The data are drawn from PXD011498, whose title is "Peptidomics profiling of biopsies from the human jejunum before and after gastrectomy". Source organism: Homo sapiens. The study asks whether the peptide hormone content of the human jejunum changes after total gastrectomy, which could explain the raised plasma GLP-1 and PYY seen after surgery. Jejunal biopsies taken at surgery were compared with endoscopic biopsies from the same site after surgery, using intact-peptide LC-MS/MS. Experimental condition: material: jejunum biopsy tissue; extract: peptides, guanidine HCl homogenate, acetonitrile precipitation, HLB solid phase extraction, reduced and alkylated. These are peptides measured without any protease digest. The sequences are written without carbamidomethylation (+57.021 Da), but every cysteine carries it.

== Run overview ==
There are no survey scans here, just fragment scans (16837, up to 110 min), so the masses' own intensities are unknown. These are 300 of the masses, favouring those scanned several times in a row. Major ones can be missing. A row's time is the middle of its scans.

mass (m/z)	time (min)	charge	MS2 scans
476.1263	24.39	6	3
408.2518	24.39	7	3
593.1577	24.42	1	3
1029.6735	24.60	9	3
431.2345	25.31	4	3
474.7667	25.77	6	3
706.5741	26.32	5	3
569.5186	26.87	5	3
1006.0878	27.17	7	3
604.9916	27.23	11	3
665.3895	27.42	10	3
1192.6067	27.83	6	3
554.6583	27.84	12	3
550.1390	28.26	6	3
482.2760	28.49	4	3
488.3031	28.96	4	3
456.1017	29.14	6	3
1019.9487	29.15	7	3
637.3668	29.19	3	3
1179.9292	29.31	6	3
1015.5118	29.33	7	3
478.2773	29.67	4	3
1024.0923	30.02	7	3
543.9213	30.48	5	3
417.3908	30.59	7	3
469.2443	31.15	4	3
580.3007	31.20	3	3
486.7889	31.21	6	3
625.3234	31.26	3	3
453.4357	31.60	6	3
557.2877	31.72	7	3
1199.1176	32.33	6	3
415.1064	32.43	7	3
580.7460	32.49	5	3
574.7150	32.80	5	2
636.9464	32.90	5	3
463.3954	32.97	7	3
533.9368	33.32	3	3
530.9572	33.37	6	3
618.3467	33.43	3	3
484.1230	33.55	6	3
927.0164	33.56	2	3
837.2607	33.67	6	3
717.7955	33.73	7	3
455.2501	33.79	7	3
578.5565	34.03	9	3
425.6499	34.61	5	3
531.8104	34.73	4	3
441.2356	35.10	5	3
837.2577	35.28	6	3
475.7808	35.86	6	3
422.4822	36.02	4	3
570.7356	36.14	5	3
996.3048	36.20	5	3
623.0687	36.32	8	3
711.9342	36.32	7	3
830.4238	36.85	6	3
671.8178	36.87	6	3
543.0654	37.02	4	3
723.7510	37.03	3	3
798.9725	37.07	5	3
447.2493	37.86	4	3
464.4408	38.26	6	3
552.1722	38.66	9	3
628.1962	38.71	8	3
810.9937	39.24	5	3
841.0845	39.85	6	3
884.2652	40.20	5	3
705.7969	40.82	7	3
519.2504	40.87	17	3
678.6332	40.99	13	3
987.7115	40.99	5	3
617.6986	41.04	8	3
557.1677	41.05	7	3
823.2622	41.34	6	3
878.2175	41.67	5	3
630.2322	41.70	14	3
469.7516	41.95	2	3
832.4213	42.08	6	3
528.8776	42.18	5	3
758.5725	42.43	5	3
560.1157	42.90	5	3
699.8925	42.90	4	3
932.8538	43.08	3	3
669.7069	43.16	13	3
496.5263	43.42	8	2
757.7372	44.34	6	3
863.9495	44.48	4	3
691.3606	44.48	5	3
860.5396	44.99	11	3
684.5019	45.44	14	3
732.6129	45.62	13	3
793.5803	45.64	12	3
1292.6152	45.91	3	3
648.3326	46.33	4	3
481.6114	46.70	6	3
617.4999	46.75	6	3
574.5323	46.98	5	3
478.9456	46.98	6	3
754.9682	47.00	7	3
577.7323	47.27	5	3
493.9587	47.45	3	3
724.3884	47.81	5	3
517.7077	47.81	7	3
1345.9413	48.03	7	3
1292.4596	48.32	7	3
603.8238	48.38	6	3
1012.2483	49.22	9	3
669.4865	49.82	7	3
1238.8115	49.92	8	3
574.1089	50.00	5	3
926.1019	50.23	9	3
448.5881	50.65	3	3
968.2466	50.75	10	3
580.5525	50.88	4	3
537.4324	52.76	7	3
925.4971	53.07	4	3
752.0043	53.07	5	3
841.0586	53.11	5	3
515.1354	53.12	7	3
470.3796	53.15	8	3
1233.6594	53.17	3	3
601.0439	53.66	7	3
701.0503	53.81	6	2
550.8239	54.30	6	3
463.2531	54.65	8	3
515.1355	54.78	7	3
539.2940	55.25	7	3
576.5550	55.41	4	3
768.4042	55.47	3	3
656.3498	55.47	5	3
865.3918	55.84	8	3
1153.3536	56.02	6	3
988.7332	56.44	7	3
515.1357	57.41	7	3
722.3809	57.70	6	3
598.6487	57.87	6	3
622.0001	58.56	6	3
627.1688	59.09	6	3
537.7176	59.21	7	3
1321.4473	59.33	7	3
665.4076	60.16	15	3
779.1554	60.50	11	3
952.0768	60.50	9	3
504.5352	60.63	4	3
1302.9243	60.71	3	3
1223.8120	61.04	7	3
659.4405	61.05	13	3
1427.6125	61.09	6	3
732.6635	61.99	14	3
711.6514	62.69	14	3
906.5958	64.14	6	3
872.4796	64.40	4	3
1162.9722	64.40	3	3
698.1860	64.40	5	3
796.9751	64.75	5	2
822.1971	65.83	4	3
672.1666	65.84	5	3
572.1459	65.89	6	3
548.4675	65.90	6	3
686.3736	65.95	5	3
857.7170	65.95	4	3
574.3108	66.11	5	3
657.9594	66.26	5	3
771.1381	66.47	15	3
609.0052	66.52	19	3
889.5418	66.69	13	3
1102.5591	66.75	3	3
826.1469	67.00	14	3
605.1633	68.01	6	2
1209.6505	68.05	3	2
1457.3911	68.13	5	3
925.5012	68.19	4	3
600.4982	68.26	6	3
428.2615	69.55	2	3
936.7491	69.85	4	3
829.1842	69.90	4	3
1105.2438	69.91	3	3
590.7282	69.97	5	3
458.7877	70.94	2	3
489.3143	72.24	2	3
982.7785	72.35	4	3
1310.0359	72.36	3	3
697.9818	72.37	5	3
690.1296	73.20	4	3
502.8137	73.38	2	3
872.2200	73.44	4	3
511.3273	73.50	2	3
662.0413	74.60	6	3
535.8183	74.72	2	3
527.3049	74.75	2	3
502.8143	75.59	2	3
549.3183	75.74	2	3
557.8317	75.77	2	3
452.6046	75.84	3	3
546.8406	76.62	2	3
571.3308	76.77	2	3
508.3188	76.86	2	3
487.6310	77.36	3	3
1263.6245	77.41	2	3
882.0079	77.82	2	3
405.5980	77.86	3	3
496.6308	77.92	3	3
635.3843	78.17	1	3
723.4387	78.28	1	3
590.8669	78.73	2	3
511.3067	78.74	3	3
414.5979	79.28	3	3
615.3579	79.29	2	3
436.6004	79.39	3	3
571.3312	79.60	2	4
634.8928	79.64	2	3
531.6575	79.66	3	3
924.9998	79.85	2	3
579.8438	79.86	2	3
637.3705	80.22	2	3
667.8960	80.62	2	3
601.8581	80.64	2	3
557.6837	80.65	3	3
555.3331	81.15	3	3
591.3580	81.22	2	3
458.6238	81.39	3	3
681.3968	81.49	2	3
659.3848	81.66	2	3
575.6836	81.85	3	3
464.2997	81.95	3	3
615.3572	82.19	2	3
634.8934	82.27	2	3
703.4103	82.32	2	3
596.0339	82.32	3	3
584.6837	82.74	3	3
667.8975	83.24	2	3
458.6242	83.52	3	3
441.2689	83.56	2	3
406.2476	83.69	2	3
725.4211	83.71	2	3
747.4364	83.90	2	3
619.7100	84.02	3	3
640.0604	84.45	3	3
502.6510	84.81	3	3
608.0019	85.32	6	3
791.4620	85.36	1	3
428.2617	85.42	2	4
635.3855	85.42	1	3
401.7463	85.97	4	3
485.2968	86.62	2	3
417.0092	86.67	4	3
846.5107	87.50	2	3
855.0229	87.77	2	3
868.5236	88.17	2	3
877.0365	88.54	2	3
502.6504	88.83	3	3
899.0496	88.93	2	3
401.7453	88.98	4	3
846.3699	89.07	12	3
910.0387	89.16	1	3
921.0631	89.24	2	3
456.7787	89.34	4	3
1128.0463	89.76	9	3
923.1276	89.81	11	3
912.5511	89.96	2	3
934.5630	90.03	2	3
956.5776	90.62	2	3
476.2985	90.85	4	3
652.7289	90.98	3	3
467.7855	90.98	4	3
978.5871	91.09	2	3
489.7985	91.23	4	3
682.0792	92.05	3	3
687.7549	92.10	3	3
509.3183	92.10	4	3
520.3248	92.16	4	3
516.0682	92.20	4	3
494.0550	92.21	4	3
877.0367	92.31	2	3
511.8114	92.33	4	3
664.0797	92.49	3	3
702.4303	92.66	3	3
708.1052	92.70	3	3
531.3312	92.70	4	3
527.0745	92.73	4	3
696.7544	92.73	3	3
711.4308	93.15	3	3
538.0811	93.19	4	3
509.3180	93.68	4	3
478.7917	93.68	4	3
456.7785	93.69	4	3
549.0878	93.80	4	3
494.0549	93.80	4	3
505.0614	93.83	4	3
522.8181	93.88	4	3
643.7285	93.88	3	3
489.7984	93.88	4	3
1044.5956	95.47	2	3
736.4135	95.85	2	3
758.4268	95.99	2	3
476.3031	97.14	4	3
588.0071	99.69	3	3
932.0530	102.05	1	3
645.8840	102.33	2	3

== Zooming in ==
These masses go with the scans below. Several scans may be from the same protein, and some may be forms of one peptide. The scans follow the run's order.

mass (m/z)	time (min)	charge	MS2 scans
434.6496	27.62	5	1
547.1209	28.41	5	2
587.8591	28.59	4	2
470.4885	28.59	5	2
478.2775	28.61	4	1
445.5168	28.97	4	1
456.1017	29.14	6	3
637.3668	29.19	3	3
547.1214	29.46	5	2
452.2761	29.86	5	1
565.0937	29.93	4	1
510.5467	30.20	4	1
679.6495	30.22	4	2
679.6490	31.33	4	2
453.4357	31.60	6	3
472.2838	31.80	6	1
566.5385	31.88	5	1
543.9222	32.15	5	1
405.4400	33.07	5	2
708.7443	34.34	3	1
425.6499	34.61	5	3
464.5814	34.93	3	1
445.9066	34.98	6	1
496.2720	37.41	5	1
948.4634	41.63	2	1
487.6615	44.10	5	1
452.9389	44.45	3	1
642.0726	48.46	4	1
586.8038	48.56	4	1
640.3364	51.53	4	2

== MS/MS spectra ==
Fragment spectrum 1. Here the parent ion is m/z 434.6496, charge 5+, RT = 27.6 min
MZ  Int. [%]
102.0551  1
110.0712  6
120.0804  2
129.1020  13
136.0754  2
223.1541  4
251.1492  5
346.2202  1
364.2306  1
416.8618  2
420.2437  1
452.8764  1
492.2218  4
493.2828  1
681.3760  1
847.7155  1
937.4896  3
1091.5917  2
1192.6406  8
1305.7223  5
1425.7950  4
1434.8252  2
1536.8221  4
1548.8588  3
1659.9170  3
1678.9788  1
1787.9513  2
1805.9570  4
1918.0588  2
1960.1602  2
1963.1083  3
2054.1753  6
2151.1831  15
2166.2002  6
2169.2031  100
Fragment ions: {"492.2218": "y4", "1091.5917": "y9", "1192.6406": "y10 +T", "1305.7223": "y11 +I", "1548.8588": "y13 +DK", "251.1492": "b2 +HI", "364.2306": "b3 +I", "1659.9170": "y14-NH3", "346.2202": "b3-H2O", "223.1541": "a2", "2169.2031": "precursor", "102.0551": "Imm-E", "110.0712": "Imm-H"}
Candidates:
1. HIIEKDKITTRTLKARMD | 0.90
From: Proteasome subunit beta type-3 (PSMB3, P49720)

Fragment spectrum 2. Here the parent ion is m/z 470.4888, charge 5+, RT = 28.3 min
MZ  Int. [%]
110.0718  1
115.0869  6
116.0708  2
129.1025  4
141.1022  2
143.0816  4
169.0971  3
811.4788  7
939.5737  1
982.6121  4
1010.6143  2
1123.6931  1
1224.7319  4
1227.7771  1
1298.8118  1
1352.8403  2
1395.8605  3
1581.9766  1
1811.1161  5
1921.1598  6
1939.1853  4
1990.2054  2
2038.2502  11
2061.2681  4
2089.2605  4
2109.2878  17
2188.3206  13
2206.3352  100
Fragment ions: {"811.4788": "y7", "939.5737": "y8 +K", "1010.6143": "y9 +A", "1123.6931": "y10 +L", "1224.7319": "y11 +T", "1352.8403": "y12 +K", "1581.9766": "y14 +TK", "1811.1161": "y16 +TK", "1939.1853": "y17 +Q", "2038.2502": "y18 +V", "2109.2878": "y19 +A", "2206.3352": "y20 +P", "143.0816": "b2 +AA", "1921.1598": "y17-H2O", "2188.3206": "y20-H2O", "115.0869": "a2", "141.1022": "internal AP-CO", "169.0971": "internal AP"}
Candidates:
1. AAPAVQTKTKKTLAKPNIRNVV | 0.99
From: Trifunctional enzyme subunit beta, mitochondrial (HADHB, P55084)

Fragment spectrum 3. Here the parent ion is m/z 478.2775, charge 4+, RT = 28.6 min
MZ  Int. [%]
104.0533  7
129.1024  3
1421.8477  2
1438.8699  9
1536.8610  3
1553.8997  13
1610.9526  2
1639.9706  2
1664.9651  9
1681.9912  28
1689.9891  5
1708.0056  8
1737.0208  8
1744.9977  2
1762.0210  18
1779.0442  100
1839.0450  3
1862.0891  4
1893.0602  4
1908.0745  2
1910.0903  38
Fragment ions: {"1438.8699": "y12", "1553.8997": "y13 +D", "1681.9912": "y14 +K", "1779.0442": "y15 +P", "1421.8477": "y12-NH3", "1536.8610": "y13-NH3", "1762.0210": "y15-NH3", "1910.0903": "precursor", "104.0533": "Imm-M"}
Candidates:
1. MPKDIQLARRIRGERA | 0.90
From: Histone H3.3 (H3-3A, P84243) (or a close relative)

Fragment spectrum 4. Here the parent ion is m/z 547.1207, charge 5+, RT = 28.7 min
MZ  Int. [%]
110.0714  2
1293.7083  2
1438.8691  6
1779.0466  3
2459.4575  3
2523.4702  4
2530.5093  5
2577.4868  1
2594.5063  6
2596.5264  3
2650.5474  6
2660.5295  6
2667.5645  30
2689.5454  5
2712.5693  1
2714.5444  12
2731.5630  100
Fragment ions: {"1438.8691": "y12", "1779.0466": "y15 +PKD", "2523.4702": "y21", "2594.5063": "y22 +A", "1293.7083": "b11", "2530.5093": "y22-CH4SO", "2577.4868": "y22-NH3", "2731.5630": "precursor", "110.0714": "Imm-H"}
Candidates:
1. HAKRVTIM(ox)PKDIQLARRIRGERA | 0.60
From: Histone H3.3 (H3-3A, P84243) (or a close relative), if the peptide is right

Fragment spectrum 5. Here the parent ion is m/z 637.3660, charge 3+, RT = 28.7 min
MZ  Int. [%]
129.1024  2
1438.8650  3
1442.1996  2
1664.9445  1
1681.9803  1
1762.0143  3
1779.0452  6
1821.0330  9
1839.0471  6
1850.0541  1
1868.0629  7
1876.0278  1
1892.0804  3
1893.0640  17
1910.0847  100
The same neutral mass as scan 3, at another charge and at about the same time. Recurring here: scan 3's y12, y14 and y15.
Fragment ions: {"1438.8650": "y12", "1681.9803": "y14 +KD", "1779.0452": "y15 +P", "1664.9445": "b14", "1821.0330": "b15 +R", "1762.0143": "y15-NH3", "1910.0847": "precursor"}
Candidates:
1. MPKDIQLARRIRGERA | 0.90
From: Histone H3.3 (H3-3A, P84243) (or a close relative)

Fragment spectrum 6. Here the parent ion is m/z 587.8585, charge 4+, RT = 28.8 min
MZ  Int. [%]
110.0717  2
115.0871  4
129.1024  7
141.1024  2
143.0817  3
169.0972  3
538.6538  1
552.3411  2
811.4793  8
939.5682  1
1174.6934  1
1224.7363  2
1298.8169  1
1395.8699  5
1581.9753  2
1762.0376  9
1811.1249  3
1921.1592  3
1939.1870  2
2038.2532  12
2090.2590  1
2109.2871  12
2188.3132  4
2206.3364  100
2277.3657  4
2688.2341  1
Same neutral mass as scan 2, at another charge. Recurring here: that scan's y8, y11, y14, y16, y17, y18, y19 and y20.
Fragment ions: {"811.4793": "y7", "939.5682": "y8 +K", "1224.7363": "y11 +TLA", "1581.9753": "y14 +TKK", "1811.1249": "y16 +TK", "1939.1870": "y17 +Q", "2038.2532": "y18 +V", "2109.2871": "y19 +A", "2206.3364": "y20 +P", "552.3411": "y20⁴⁺", "2277.3657": "y21 +A", "143.0817": "b2 +AA", "1921.1592": "y17-H2O", "2188.3132": "y20-H2O", "115.0871": "a2", "141.1024": "internal AP-CO", "169.0972": "internal AP"}
Candidates:
1. AAPAVQTKTKKTLAKPNIRNVV | 0.90
From: Trifunctional enzyme subunit beta, mitochondrial (HADHB, P55084)

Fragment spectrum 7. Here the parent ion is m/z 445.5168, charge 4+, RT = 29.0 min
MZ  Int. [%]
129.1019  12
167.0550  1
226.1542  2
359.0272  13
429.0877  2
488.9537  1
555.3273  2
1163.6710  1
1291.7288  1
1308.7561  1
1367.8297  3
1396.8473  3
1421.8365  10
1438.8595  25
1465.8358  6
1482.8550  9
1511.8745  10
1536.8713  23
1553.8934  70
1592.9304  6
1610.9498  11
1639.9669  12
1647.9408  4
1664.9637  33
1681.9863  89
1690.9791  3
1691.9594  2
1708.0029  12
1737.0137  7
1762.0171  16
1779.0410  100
Relative to scan 3, the neutral mass is about 131.04 Da lighter. The peaks in common include scan 3's y12, y13 and y14.
Fragment ions: {"1438.8595": "y12", "1553.8934": "y13 +D", "1681.9863": "y14 +K", "226.1542": "b2 +PK", "1308.7561": "y11-NH3", "1421.8365": "y12-NH3", "1536.8713": "y13-NH3", "1664.9637": "y14-NH3", "1779.0410": "precursor"}
Candidates:
1. PKDIQLARRIRGERA | 0.60
From: Histone H3.3 (H3-3A, P84243) (or a close relative), if the peptide is right

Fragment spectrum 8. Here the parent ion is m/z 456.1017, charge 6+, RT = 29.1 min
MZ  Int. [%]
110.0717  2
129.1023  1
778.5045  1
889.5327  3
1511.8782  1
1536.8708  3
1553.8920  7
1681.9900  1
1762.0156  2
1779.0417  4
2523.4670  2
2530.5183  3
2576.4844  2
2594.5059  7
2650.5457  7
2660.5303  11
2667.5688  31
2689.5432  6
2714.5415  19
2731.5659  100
Compared with scan 3, the neutral mass is about 821.49 Da heavier. The peaks in common include that scan's y13, y14 and y15.
Fragment ions: {"1553.8920": "y13", "1681.9900": "y14 +K", "1779.0417": "y15 +P", "2523.4670": "y21", "2594.5059": "y22 +A", "1536.8708": "y13-NH3", "1762.0156": "y15-NH3", "2530.5183": "y22-CH4SO", "2576.4844": "y22-H2O", "889.5327": "b8-CH4SO", "2731.5659": "precursor", "110.0717": "Imm-H"}
Candidates:
1. HAKRVTIM(ox)PKDIQLARRIRGERA | 0.60
From: Histone H3.3 (H3-3A, P84243) (or a close relative), if the peptide is right

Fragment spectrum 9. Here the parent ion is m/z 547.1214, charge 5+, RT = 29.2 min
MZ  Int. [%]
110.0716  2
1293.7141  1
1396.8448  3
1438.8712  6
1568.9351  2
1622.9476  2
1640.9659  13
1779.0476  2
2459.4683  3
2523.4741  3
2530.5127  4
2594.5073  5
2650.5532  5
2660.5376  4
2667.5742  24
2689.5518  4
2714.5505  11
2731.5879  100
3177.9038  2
Fragment ions: {"1438.8712": "y12", "1779.0476": "y15 +PKD", "2523.4741": "y21", "2594.5073": "y22 +A", "1293.7141": "b11", "2459.4683": "y21-CH4SO", "2530.5127": "y22-CH4SO", "2731.5879": "precursor", "110.0716": "Imm-H"}
Candidates:
1. HAKRVTIM(ox)PKDIQLARRIRGERA | 0.60
From: Histone H3.3 (H3-3A, P84243) (or a close relative), if the peptide is right

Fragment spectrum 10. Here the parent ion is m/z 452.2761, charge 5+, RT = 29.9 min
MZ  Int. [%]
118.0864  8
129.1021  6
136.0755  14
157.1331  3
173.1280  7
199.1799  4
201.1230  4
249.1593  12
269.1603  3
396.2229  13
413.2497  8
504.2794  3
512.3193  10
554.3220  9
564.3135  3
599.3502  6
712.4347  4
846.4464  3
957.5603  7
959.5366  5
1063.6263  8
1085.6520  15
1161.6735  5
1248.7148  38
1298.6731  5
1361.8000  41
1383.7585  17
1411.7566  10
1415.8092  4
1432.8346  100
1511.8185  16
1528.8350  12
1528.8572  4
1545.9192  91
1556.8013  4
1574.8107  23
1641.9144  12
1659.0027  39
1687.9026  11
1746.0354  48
Fragment ions: {"957.5603": "y8", "1085.6520": "y9 +K", "1248.7148": "y10 +Y", "1361.8000": "y11 +L", "1432.8346": "y12 +A", "1545.9192": "y13 +L", "1659.0027": "y14 +L", "1746.0354": "y15 +S", "413.2497": "b4", "512.3193": "b5 +V", "599.3502": "b6 +S", "712.4347": "b7 +L", "1415.8092": "y12-NH3", "396.2229": "b4-NH3", "173.1280": "internal SL-CO", "201.1230": "internal SL", "136.0755": "Imm-Y"}
Candidates:
1. KVANVSLLALYKGKKERPRS | 0.90
From: Small ribosomal subunit protein uS12 (RPS23, P62266)

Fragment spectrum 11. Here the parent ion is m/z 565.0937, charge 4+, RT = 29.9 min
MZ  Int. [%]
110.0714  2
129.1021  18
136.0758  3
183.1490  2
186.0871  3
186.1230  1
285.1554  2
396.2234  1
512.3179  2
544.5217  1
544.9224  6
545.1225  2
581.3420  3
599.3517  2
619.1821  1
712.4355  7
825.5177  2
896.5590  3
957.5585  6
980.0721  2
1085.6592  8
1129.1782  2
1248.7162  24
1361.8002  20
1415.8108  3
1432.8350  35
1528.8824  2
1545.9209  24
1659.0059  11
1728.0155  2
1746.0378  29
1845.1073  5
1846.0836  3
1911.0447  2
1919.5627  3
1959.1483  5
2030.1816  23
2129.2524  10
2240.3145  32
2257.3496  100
Same neutral mass as scan 10, at another charge and at about the same time. The peaks in common include that scan's y8, y9, y10, y11, y12, y13, y14 and y15.
Fragment ions: {"957.5585": "y8", "1085.6592": "y9 +K", "1248.7162": "y10 +Y", "1361.8002": "y11 +L", "1432.8350": "y12 +A", "1545.9209": "y13 +L", "1659.0059": "y14 +L", "1746.0378": "y15 +S", "1845.1073": "y16 +V", "1959.1483": "y17 +N", "980.0721": "y17²⁺", "2030.1816": "y18 +A", "2129.2524": "y19 +V", "512.3179": "b5", "599.3517": "b6 +S", "712.4355": "b7 +L", "825.5177": "b8 +L", "896.5590": "b9 +A", "1415.8108": "y12-NH3", "1528.8824": "y13-NH3", "1728.0155": "y15-H2O", "396.2234": "b4-NH3", "581.3420": "b6-H2O", "1129.1782": "precursor²⁺", "2257.3496": "precursor", "186.0871": "internal AN", "186.1230": "internal KG", "285.1554": "internal VAN", "136.0758": "Imm-Y"}
Candidates:
1. KVANVSLLALYKGKKERPRS | 0.99
From: Small ribosomal subunit protein uS12 (RPS23, P62266)

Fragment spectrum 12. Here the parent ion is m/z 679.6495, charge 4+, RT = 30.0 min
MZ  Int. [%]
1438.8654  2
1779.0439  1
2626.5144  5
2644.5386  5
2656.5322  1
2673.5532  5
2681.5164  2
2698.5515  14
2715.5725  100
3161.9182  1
Against scan 5, the neutral mass is about 805.49 Da heavier. Shared peaks include that scan's y12 and y15. Moved by the same mass: scan 5's b15 to 2626.5144 (b22 here).
Fragment ions: {"1438.8654": "y12", "1779.0439": "y15 +PKD", "2626.5144": "b22", "2715.5725": "precursor"}
Candidates:
1. HAKRVTIMPKDIQLARRIRGERA | 0.60
From: Histone H3.3 (H3-3A, P84243) (or a close relative), if the peptide is right

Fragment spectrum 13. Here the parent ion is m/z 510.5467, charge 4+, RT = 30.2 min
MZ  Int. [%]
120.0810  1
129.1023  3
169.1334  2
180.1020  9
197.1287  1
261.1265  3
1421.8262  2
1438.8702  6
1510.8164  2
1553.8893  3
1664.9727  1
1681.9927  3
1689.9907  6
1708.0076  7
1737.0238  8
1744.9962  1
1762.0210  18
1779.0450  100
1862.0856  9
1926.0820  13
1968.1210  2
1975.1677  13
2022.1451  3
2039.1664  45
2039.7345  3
Compared with scan 3, the neutral mass is about 129.08 Da heavier. Recurring here: scan 3's y12, y13, y14 and y15.
Fragment ions: {"1438.8702": "y12", "1553.8893": "y13 +D", "1681.9927": "y14 +K", "1779.0450": "y15 +P", "1926.0820": "y16 +M(ox)", "261.1265": "b2 +IM(ox)", "1664.9727": "b14", "1762.0210": "y15-NH3", "1862.0856": "y16-CH4SO", "197.1287": "b2-CH4SO", "2039.1664": "precursor"}
Candidates:
1. IM(ox)PKDIQLARRIRGERA | 0.90
From: Histone H3.3 (H3-3A, P84243) (or a close relative)

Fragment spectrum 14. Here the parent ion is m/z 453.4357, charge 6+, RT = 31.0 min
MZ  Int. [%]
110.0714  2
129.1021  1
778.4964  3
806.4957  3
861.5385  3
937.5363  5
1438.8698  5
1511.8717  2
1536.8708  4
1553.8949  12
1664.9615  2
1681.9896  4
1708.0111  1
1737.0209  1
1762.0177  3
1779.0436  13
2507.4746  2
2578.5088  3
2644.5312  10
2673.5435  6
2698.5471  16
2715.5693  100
Against scan 3, this peptide measures about 805.49 Da heavier. The peaks in common include scan 3's y12, y13, y14 and y15.
Fragment ions: {"1438.8698": "y12", "1553.8949": "y13 +D", "1681.9896": "y14 +K", "1779.0436": "y15 +P", "2507.4746": "y21", "2578.5088": "y22 +A", "806.4957": "b7", "937.5363": "b8 +M", "1536.8708": "y13-NH3", "1664.9615": "y14-NH3", "1762.0177": "y15-NH3", "2715.5693": "precursor", "110.0714": "Imm-H"}
Candidates:
1. HAKRVTIMPKDIQLARRIRGERA | 0.90
From: Histone H3.3 (H3-3A, P84243) (or a close relative)

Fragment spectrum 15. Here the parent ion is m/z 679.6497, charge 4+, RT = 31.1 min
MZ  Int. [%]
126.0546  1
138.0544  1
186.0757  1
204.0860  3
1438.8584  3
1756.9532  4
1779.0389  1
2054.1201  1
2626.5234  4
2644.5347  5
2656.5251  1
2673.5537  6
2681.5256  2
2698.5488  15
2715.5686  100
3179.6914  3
Against scan 5, the neutral mass is about 805.49 Da heavier. Shared peaks include scan 5's y12 and y15. Moved by the same mass: scan 5's b15 to 2626.5234 (b22 here).
Fragment ions: {"1438.8584": "y12", "1779.0389": "y15 +PKD", "2626.5234": "b22", "2715.5686": "precursor"}
Candidates:
1. HAKRVTIMPKDIQLARRIRGERA | 0.60
From: Histone H3.3 (H3-3A, P84243) (or a close relative), if the peptide is right

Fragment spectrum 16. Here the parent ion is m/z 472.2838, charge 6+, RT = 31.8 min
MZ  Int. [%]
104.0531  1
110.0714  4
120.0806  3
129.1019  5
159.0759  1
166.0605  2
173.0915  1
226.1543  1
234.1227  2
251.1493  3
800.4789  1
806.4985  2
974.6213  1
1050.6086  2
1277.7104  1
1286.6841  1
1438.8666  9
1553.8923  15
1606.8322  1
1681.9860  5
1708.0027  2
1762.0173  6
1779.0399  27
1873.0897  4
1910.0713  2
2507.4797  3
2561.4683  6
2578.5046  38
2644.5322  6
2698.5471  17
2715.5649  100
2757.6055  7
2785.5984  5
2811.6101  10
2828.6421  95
Compared with scan 14, the neutral mass is about 113.09 Da heavier. Recurring here: that scan's y12, y13, y14, y15, y21 and y22.
Fragment ions: {"1438.8666": "y12", "1553.8923": "y13 +D", "1681.9860": "y14 +K", "1779.0399": "y15 +P", "1910.0713": "y16 +M", "2507.4797": "y21", "2578.5046": "y22 +A", "2715.5649": "y23 +H", "251.1493": "b2 +IH", "806.4985": "b7", "1762.0173": "y15-NH3", "2561.4683": "y22-NH3", "2698.5471": "y23-NH3", "2828.6421": "precursor", "226.1543": "internal PK", "104.0531": "Imm-M", "110.0714": "Imm-H"}
Candidates:
1. IHAKRVTIMPKDIQLARRIRGERA | 0.90
From: Histone H3.3 (H3-3A, P84243) (or a close relative)

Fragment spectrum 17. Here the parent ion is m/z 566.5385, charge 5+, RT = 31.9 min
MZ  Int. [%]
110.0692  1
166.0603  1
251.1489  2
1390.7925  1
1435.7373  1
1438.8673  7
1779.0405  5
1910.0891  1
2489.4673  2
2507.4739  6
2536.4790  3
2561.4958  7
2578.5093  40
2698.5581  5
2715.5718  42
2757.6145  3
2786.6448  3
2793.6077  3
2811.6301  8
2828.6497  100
The same neutral mass as scan 16, in a different charge state and at about the same time. Shared peaks include scan 16's b2, y12, y15, y16, y21, y22 and y23.
Fragment ions: {"1438.8673": "y12", "1779.0405": "y15 +PKD", "1910.0891": "y16 +M", "2507.4739": "y21", "2578.5093": "y22 +A", "2715.5718": "y23 +H", "251.1489": "b2 +IH", "1390.7925": "b12", "2489.4673": "y21-H2O", "2561.4958": "y22-NH3", "2698.5581": "y23-NH3", "2828.6497": "precursor", "110.0692": "Imm-H"}
Candidates:
1. IHAKRVTIMPKDIQLARRIRGERA | 0.90
From: Histone H3.3 (H3-3A, P84243) (or a close relative)

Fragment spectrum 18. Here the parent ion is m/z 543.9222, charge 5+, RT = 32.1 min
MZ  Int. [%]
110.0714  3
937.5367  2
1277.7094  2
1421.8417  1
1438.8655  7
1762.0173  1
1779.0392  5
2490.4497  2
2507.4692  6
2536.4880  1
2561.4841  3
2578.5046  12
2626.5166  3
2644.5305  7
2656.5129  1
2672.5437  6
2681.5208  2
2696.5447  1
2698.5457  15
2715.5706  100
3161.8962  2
Same neutral mass as scan 14, at another charge. The peaks in common include that scan's b8, y12, y15, y21 and y22.
Fragment ions: {"1438.8655": "y12", "1779.0392": "y15 +PKD", "2507.4692": "y21", "2578.5046": "y22 +A", "937.5367": "b8", "1277.7094": "b11 +PKD", "2626.5166": "b22", "1421.8417": "y12-NH3", "1762.0173": "y15-NH3", "2490.4497": "y21-NH3", "2561.4841": "y22-NH3", "2715.5706": "precursor", "110.0714": "Imm-H"}
Candidates:
1. HAKRVTIMPKDIQLARRIRGERA | 0.60
From: Histone H3.3 (H3-3A, P84243) (or a close relative), if the peptide is right

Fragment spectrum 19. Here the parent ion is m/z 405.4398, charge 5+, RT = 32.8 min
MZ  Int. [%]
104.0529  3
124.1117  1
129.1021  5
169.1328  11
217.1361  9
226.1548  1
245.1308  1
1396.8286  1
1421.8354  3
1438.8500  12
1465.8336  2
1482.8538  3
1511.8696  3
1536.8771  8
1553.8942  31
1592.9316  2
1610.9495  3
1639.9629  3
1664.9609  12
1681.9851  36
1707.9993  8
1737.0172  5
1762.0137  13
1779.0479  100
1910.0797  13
Compared with scan 13, this peptide measures about 16.00 Da lighter. Recurring here: scan 13's y13, y14 and y15. Moved by the same mass: scan 13's b2 to 245.1308, y16 to 1910.0797.
Fragment ions: {"1553.8942": "y13", "1681.9851": "y14 +K", "1779.0479": "y15 +P", "1910.0797": "y16 +M", "245.1308": "b2 +IM", "1421.8354": "y12-NH3", "1536.8771": "y13-NH3", "1664.9609": "y14-NH3", "1762.0137": "y15-NH3", "217.1361": "a2", "226.1548": "internal PK", "104.0529": "Imm-M"}
Candidates:
1. IMPKDIQLARRIRGERA | 0.90
From: Histone H3.3 (H3-3A, P84243) (or a close relative)

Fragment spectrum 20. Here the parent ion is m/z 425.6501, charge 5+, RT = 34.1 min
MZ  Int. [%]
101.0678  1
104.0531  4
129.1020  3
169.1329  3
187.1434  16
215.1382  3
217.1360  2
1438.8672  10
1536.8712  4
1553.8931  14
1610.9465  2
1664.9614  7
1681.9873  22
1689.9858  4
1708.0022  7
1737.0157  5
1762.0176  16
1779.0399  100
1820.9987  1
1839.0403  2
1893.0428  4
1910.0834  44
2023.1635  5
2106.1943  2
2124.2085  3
Relative to scan 19, the neutral mass is about 101.05 Da heavier. Shared peaks include that scan's y13, y14, y15 and y16.
Fragment ions: {"1438.8672": "y12", "1553.8931": "y13 +D", "1681.9873": "y14 +K", "1779.0399": "y15 +P", "1910.0834": "y16 +M", "2023.1635": "y17 +I", "215.1382": "b2 +TI", "1536.8712": "y13-NH3", "1664.9614": "y14-NH3", "1762.0176": "y15-NH3", "1893.0428": "y16-NH3", "187.1434": "a2", "2124.2085": "precursor", "104.0531": "Imm-M"}
Candidates:
1. TIMPKDIQLARRIRGERA | 0.90
From: Histone H3.3 (H3-3A, P84243) (or a close relative)

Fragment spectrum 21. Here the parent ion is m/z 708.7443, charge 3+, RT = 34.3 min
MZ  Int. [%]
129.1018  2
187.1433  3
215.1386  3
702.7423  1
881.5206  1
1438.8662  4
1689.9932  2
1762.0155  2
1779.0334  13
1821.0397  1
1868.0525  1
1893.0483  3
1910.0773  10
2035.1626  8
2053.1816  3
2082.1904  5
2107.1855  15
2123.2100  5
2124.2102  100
Same neutral mass as scan 20, in a different charge state and at about the same time. Recurring here: scan 20's b2, y12, y15 and y16.
Fragment ions: {"1438.8662": "y12", "1779.0334": "y15 +PKD", "1910.0773": "y16 +M", "215.1386": "b2 +TI", "2035.1626": "b17", "1762.0155": "y15-NH3", "1893.0483": "y16-NH3", "187.1433": "a2", "702.7423": "precursor-H2O³⁺", "2124.2102": "precursor"}
Candidates:
1. TIMPKDIQLARRIRGERA | 0.60
From: Histone H3.3 (H3-3A, P84243) (or a close relative), if the peptide is right

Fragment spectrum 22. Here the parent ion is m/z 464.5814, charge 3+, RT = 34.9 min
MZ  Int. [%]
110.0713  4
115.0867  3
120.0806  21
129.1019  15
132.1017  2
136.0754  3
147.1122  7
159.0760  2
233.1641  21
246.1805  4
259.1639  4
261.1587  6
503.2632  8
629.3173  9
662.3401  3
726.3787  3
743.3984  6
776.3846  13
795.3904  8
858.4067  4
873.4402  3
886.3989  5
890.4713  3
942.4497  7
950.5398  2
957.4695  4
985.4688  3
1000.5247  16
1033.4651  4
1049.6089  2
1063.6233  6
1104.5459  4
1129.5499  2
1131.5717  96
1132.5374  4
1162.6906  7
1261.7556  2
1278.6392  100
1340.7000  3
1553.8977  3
Fragment ions: {"147.1122": "y1 +K", "246.1805": "y2 +V", "503.2632": "y4 +PC", "1000.5247": "y9", "1131.5717": "y10 +M", "1278.6392": "y11 +F", "261.1587": "b2 +IF", "129.1019": "y1-H2O", "233.1641": "a2", "120.0806": "Imm-F"}
Candidates:
1. IFMGRVANPCVK | 0.99
From: Antithrombin-III (SERPINC1, P01008)

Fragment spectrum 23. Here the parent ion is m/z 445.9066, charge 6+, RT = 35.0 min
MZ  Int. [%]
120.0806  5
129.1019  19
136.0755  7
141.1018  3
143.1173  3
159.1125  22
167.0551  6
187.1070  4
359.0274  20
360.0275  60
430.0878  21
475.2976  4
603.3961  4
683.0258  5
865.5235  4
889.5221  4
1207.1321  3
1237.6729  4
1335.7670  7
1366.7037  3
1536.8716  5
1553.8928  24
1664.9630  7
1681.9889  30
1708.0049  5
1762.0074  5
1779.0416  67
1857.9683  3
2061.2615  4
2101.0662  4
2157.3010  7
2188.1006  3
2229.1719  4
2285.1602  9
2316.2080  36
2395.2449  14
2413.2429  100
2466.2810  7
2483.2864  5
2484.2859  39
Fragment ions: {"475.2976": "y4", "603.3961": "y5 +K", "865.5235": "y7 +YV", "1237.6729": "y10 +GWE", "1366.7037": "y11 +E", "2101.0662": "y17", "2229.1719": "y18 +K", "2316.2080": "y19 +S", "2413.2429": "y20 +P", "1207.1321": "y20²⁺", "2484.2859": "y21 +A", "187.1070": "b2 +SV", "129.1019": "y1-H2O", "2395.2449": "y20-H2O", "2466.2810": "y21-H2O", "159.1125": "a2", "136.0755": "Imm-Y"}
Candidates:
1. SVAPSKAREYSKEGWEYVKARTK | 0.90
From: MICOS complex subunit MIC13 (MICOS13, Q5XKP0)

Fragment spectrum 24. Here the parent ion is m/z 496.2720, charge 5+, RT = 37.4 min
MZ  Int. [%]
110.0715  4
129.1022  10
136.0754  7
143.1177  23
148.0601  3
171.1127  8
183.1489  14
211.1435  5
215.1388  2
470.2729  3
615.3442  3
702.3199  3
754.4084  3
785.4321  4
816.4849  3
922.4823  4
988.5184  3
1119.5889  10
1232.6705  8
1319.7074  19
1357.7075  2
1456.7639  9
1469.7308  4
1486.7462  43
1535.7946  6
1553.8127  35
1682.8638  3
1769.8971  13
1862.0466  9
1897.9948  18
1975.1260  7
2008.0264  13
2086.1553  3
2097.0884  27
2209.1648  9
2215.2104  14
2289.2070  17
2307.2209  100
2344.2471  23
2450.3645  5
Fragment ions: {"816.4849": "y7", "1119.5889": "y10 +SSE", "1232.6705": "y11 +L", "1319.7074": "y12 +S", "1456.7639": "y13 +H", "1553.8127": "y14 +P", "1682.8638": "y15 +E", "1769.8971": "y16 +S", "1897.9948": "y17 +K", "2097.0884": "y19 +AQ", "2307.2209": "y21 +PI", "171.1127": "b2 +AV", "2289.2070": "b21", "615.3442": "y5-NH3", "1535.7946": "y14-H2O", "2008.0264": "y18-H2O", "143.1177": "a2", "183.1489": "internal PI-CO", "211.1435": "internal PI", "110.0715": "Imm-H"}
Candidates:
1. AVPIAQKSEPHSLSSEALMRRAV | 0.99
From: Diablo IAP-binding mitochondrial protein (DIABLO, Q9NR28)

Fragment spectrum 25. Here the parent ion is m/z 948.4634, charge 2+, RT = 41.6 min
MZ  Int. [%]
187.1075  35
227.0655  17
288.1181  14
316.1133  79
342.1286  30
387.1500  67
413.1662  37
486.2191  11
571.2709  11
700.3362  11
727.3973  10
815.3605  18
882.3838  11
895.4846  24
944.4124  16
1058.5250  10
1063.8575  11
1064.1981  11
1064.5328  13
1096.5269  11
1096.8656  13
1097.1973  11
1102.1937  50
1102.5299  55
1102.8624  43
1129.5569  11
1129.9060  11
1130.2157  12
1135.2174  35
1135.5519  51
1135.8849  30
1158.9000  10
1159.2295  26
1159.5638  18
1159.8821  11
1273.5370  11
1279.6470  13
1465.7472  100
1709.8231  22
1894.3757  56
Fragment ions: {"187.1075": "y2 +PA", "727.3973": "y7", "895.4846": "y9 +PA", "1465.7472": "y15", "1709.8231": "b17", "1279.6470": "y13-H2O", "342.1286": "b3-H2O", "413.1662": "b4-H2O", "882.3838": "b9-H2O", "571.2709": "internal PAETAT"}
Candidates:
1. (ac)-SETAPAETATPAPVEKSPA | 0.60
From: Histone H1.5 (H1-5, P16401), if the peptide is right

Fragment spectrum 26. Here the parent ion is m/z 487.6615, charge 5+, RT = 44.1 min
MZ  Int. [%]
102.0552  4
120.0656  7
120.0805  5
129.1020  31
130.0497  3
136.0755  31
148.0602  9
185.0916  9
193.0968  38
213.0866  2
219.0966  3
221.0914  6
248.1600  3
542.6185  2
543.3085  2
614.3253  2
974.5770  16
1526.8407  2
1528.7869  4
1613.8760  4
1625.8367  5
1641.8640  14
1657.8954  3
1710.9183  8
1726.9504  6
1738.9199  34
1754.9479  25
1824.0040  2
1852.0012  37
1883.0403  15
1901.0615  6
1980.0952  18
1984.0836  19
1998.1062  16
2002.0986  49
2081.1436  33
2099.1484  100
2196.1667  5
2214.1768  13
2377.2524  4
Fragment ions: {"120.0656": "y1 +T", "248.1600": "y2 +K", "2002.0986": "y16", "2099.1484": "y17 +P", "2214.1768": "y18 +D", "2377.2524": "y19 +Y", "221.0914": "b2 +GY", "102.0552": "y1-H2O", "1984.0836": "y16-H2O", "2081.1436": "y17-H2O", "2196.1667": "y18-H2O", "193.0968": "a2", "185.0916": "internal DP-CO", "213.0866": "internal DP", "136.0755": "Imm-Y"}
Candidates:
1. GYDPPMKPYGRRNEIWLLKT | 0.90
From: Heme-binding protein 1 (HEBP1, Q9NRV9)

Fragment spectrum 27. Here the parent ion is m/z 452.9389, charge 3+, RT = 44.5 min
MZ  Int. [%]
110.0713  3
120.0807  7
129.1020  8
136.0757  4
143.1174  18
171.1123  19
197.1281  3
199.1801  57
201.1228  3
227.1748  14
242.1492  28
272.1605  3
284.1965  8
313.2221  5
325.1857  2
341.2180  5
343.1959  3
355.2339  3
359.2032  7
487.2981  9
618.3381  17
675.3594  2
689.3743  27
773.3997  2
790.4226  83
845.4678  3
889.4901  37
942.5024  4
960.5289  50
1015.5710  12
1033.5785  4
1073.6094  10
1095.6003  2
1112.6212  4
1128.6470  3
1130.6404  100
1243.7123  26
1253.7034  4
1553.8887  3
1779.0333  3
Fragment ions: {"359.2032": "y3 +SRP", "487.2981": "y4 +K", "618.3381": "y5 +M", "689.3743": "y6 +A", "790.4226": "y7 +T", "889.4901": "y8 +V", "960.5289": "y9 +A", "1073.6094": "y10 +L", "1130.6404": "y11 +G", "1243.7123": "y12 +L", "227.1748": "b2 +LL", "284.1965": "b3 +G", "773.3997": "y7-NH3", "1112.6212": "y11-H2O", "199.1801": "a2", "143.1174": "internal LG-CO", "171.1123": "internal LG", "201.1228": "internal VT", "242.1492": "internal GLA", "272.1605": "internal AVT", "341.2180": "internal GLAV", "343.1959": "internal AVTA", "355.2339": "internal LGLA"}
Candidates:
1. LLGLAVTAMKSRP | 0.99
From: HIG1 domain family member 2A, mitochondrial (HIGD2A, Q9BW72)

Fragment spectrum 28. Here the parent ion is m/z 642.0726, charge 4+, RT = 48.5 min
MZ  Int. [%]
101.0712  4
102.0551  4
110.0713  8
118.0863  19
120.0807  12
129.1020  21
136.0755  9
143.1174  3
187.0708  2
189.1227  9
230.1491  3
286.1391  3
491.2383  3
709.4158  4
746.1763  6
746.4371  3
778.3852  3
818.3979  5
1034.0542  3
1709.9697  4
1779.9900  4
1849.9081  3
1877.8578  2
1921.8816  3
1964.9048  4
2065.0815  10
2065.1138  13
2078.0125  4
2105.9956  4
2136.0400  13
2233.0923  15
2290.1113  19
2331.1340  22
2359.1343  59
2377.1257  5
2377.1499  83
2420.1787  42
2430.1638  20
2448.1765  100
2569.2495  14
Fragment ions: {"118.0863": "y1 +V", "189.1227": "y2 +A", "818.3979": "y8", "2233.0923": "b19", "2290.1113": "b20 +G", "2377.1499": "b21 +S", "2448.1765": "b22 +A", "2359.1343": "b21-H2O", "2430.1638": "b22-H2O", "2420.1787": "a22", "230.1491": "internal TK", "102.0551": "Imm-E", "136.0755": "Imm-Y"}
Candidates:
1. (ac)-ATKIDKEACRAAYNLVRDDGSAV | 0.60
From: Coactosin-like protein (COTL1, Q14019), if the peptide is right

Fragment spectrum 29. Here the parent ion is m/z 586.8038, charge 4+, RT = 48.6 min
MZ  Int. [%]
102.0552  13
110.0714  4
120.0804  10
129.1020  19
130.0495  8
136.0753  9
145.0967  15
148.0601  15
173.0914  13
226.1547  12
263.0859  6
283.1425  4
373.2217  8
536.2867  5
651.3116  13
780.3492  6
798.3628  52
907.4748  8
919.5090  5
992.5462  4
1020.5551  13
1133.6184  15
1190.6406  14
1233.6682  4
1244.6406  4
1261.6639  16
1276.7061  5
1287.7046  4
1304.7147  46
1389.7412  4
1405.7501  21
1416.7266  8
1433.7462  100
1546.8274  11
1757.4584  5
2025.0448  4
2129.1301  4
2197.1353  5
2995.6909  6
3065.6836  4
Fragment ions: {"148.0601": "y1 +E", "263.0859": "y2 +D", "798.3628": "y6", "173.0914": "b2 +TA", "907.4748": "b9", "1020.5551": "b10 +I", "1433.7462": "b14", "1546.8274": "b15 +L", "2197.1353": "b20", "130.0495": "y1-H2O", "780.3492": "y6-H2O", "283.1425": "b4-H2O", "1416.7266": "b14-NH3", "145.0967": "a2", "1405.7501": "a14", "226.1547": "internal PK", "373.2217": "internal PKF", "536.2867": "internal PKFY", "651.3116": "internal PKFYD", "102.0552": "Imm-E", "110.0714": "Imm-H", "120.0804": "Imm-F", "136.0753": "Imm-Y"}
Candidates:
1. TAAGVDHRVILGNELPKFYDE | 0.90
From: Proteasome subunit beta type-9 (PSMB9, P28065)

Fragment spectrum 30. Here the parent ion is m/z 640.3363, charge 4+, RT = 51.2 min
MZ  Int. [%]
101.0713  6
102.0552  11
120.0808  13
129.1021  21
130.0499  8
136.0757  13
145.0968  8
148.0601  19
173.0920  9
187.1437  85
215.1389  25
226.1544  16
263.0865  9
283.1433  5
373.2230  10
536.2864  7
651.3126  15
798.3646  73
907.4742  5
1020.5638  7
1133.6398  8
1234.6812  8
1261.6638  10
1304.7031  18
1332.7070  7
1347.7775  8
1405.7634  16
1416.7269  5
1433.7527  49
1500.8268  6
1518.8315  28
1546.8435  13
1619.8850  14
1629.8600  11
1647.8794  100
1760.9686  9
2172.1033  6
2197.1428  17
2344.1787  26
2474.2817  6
Relative to scan 29, this peptide measures about 214.13 Da heavier. Shared peaks include that scan's y1, y2 and y6. Moved by the same mass: scan 29's b10 to 1234.6812 (b12 here), b14 to 1647.8794 (b16 here), b15 to 1760.9686 (b17 here).
Fragment ions: {"148.0601": "y1 +E", "263.0865": "y2 +D", "798.3646": "y6", "2172.1033": "y19", "2344.1787": "y21 +TA", "215.1389": "b2 +TI", "1234.6812": "b12", "1347.7775": "b13 +L", "1518.8315": "b15 +GN", "1647.8794": "b16 +E", "1760.9686": "b17 +L", "130.0499": "y1-H2O", "1500.8268": "b15-H2O", "1629.8600": "b16-H2O", "187.1437": "a2", "1619.8850": "a16", "145.0968": "internal TA-CO", "173.0920": "internal TA", "226.1544": "internal PK", "373.2230": "internal PKF", "536.2864": "internal PKFY", "651.3126": "internal PKFYD", "102.0552": "Imm-E", "120.0808": "Imm-F", "136.0757": "Imm-Y"}
Candidates:
1. TITAAGVDHRVILGNELPKFYDE | 0.90
From: Proteasome subunit beta type-9 (PSMB9, P28065)

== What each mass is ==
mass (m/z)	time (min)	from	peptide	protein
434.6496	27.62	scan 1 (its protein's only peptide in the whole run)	HIIEKDKITTRTLKARMD	PSMB3 (rests on one peptide)
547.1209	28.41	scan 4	HAKRVTIM(ox)PKDIQLARRIRGERA (uncertain)	H3-3A (or a close relative), if the peptide is right
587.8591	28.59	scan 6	AAPAVQTKTKKTLAKPNIRNVV	HADHB
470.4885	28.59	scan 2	AAPAVQTKTKKTLAKPNIRNVV	HADHB
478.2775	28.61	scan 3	MPKDIQLARRIRGERA	H3-3A (or a close relative)
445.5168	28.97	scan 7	PKDIQLARRIRGERA (uncertain)	H3-3A (or a close relative), if the peptide is right
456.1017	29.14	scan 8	HAKRVTIM(ox)PKDIQLARRIRGERA (uncertain)	H3-3A (or a close relative), if the peptide is right
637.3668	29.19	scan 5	MPKDIQLARRIRGERA	H3-3A (or a close relative)
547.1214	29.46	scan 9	HAKRVTIM(ox)PKDIQLARRIRGERA (uncertain)	H3-3A (or a close relative), if the peptide is right
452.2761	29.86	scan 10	KVANVSLLALYKGKKERPRS	RPS23
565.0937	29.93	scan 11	KVANVSLLALYKGKKERPRS	RPS23
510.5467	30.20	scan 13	IM(ox)PKDIQLARRIRGERA	H3-3A (or a close relative)
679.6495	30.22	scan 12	HAKRVTIMPKDIQLARRIRGERA (uncertain)	H3-3A (or a close relative), if the peptide is right
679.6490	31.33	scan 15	HAKRVTIMPKDIQLARRIRGERA (uncertain)	H3-3A (or a close relative), if the peptide is right
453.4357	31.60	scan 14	HAKRVTIMPKDIQLARRIRGERA	H3-3A (or a close relative)
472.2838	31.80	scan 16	IHAKRVTIMPKDIQLARRIRGERA	H3-3A (or a close relative)
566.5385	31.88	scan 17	IHAKRVTIMPKDIQLARRIRGERA	H3-3A (or a close relative)
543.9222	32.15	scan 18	HAKRVTIMPKDIQLARRIRGERA (uncertain)	H3-3A (or a close relative), if the peptide is right
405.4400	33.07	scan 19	IMPKDIQLARRIRGERA	H3-3A (or a close relative)
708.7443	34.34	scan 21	TIMPKDIQLARRIRGERA (uncertain)	H3-3A (or a close relative), if the peptide is right
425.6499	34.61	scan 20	TIMPKDIQLARRIRGERA	H3-3A (or a close relative)
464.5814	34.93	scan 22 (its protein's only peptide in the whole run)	IFMGRVANPCVK	SERPINC1 (rests on one peptide)
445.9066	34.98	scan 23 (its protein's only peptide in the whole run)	SVAPSKAREYSKEGWEYVKARTK	MICOS13 (rests on one peptide)
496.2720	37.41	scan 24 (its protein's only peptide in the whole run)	AVPIAQKSEPHSLSSEALMRRAV	DIABLO (rests on one peptide)
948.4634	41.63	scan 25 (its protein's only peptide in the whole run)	(ac)-SETAPAETATPAPVEKSPA (uncertain)	H1-5, if the peptide is right (rests on one peptide)
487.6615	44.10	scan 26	GYDPPMKPYGRRNEIWLLKT	HEBP1
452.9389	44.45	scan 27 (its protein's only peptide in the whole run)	LLGLAVTAMKSRP	HIGD2A (rests on one peptide)
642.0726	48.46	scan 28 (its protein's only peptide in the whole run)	(ac)-ATKIDKEACRAAYNLVRDDGSAV (uncertain)	COTL1, if the peptide is right (rests on one peptide)
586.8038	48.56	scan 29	TAAGVDHRVILGNELPKFYDE	PSMB9
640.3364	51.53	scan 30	TITAAGVDHRVILGNELPKFYDE	PSMB9

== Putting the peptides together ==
- Scans 3, 5, 13, 14, 16, 17, 19 and 20: 5 peptides of Histone H3.3 (H3-3A, P84243). These scans cover residues 113-136 of its 136 residues. Each could also come from a close relative. Scans 4, 7, 8, 9, 12, 15, 18 and 21 may belong here too.
- Scans 29 and 30: 2 peptides of Proteasome subunit beta type-9 (PSMB9, P28065). These scans cover residues 197-219 of its 219 residues.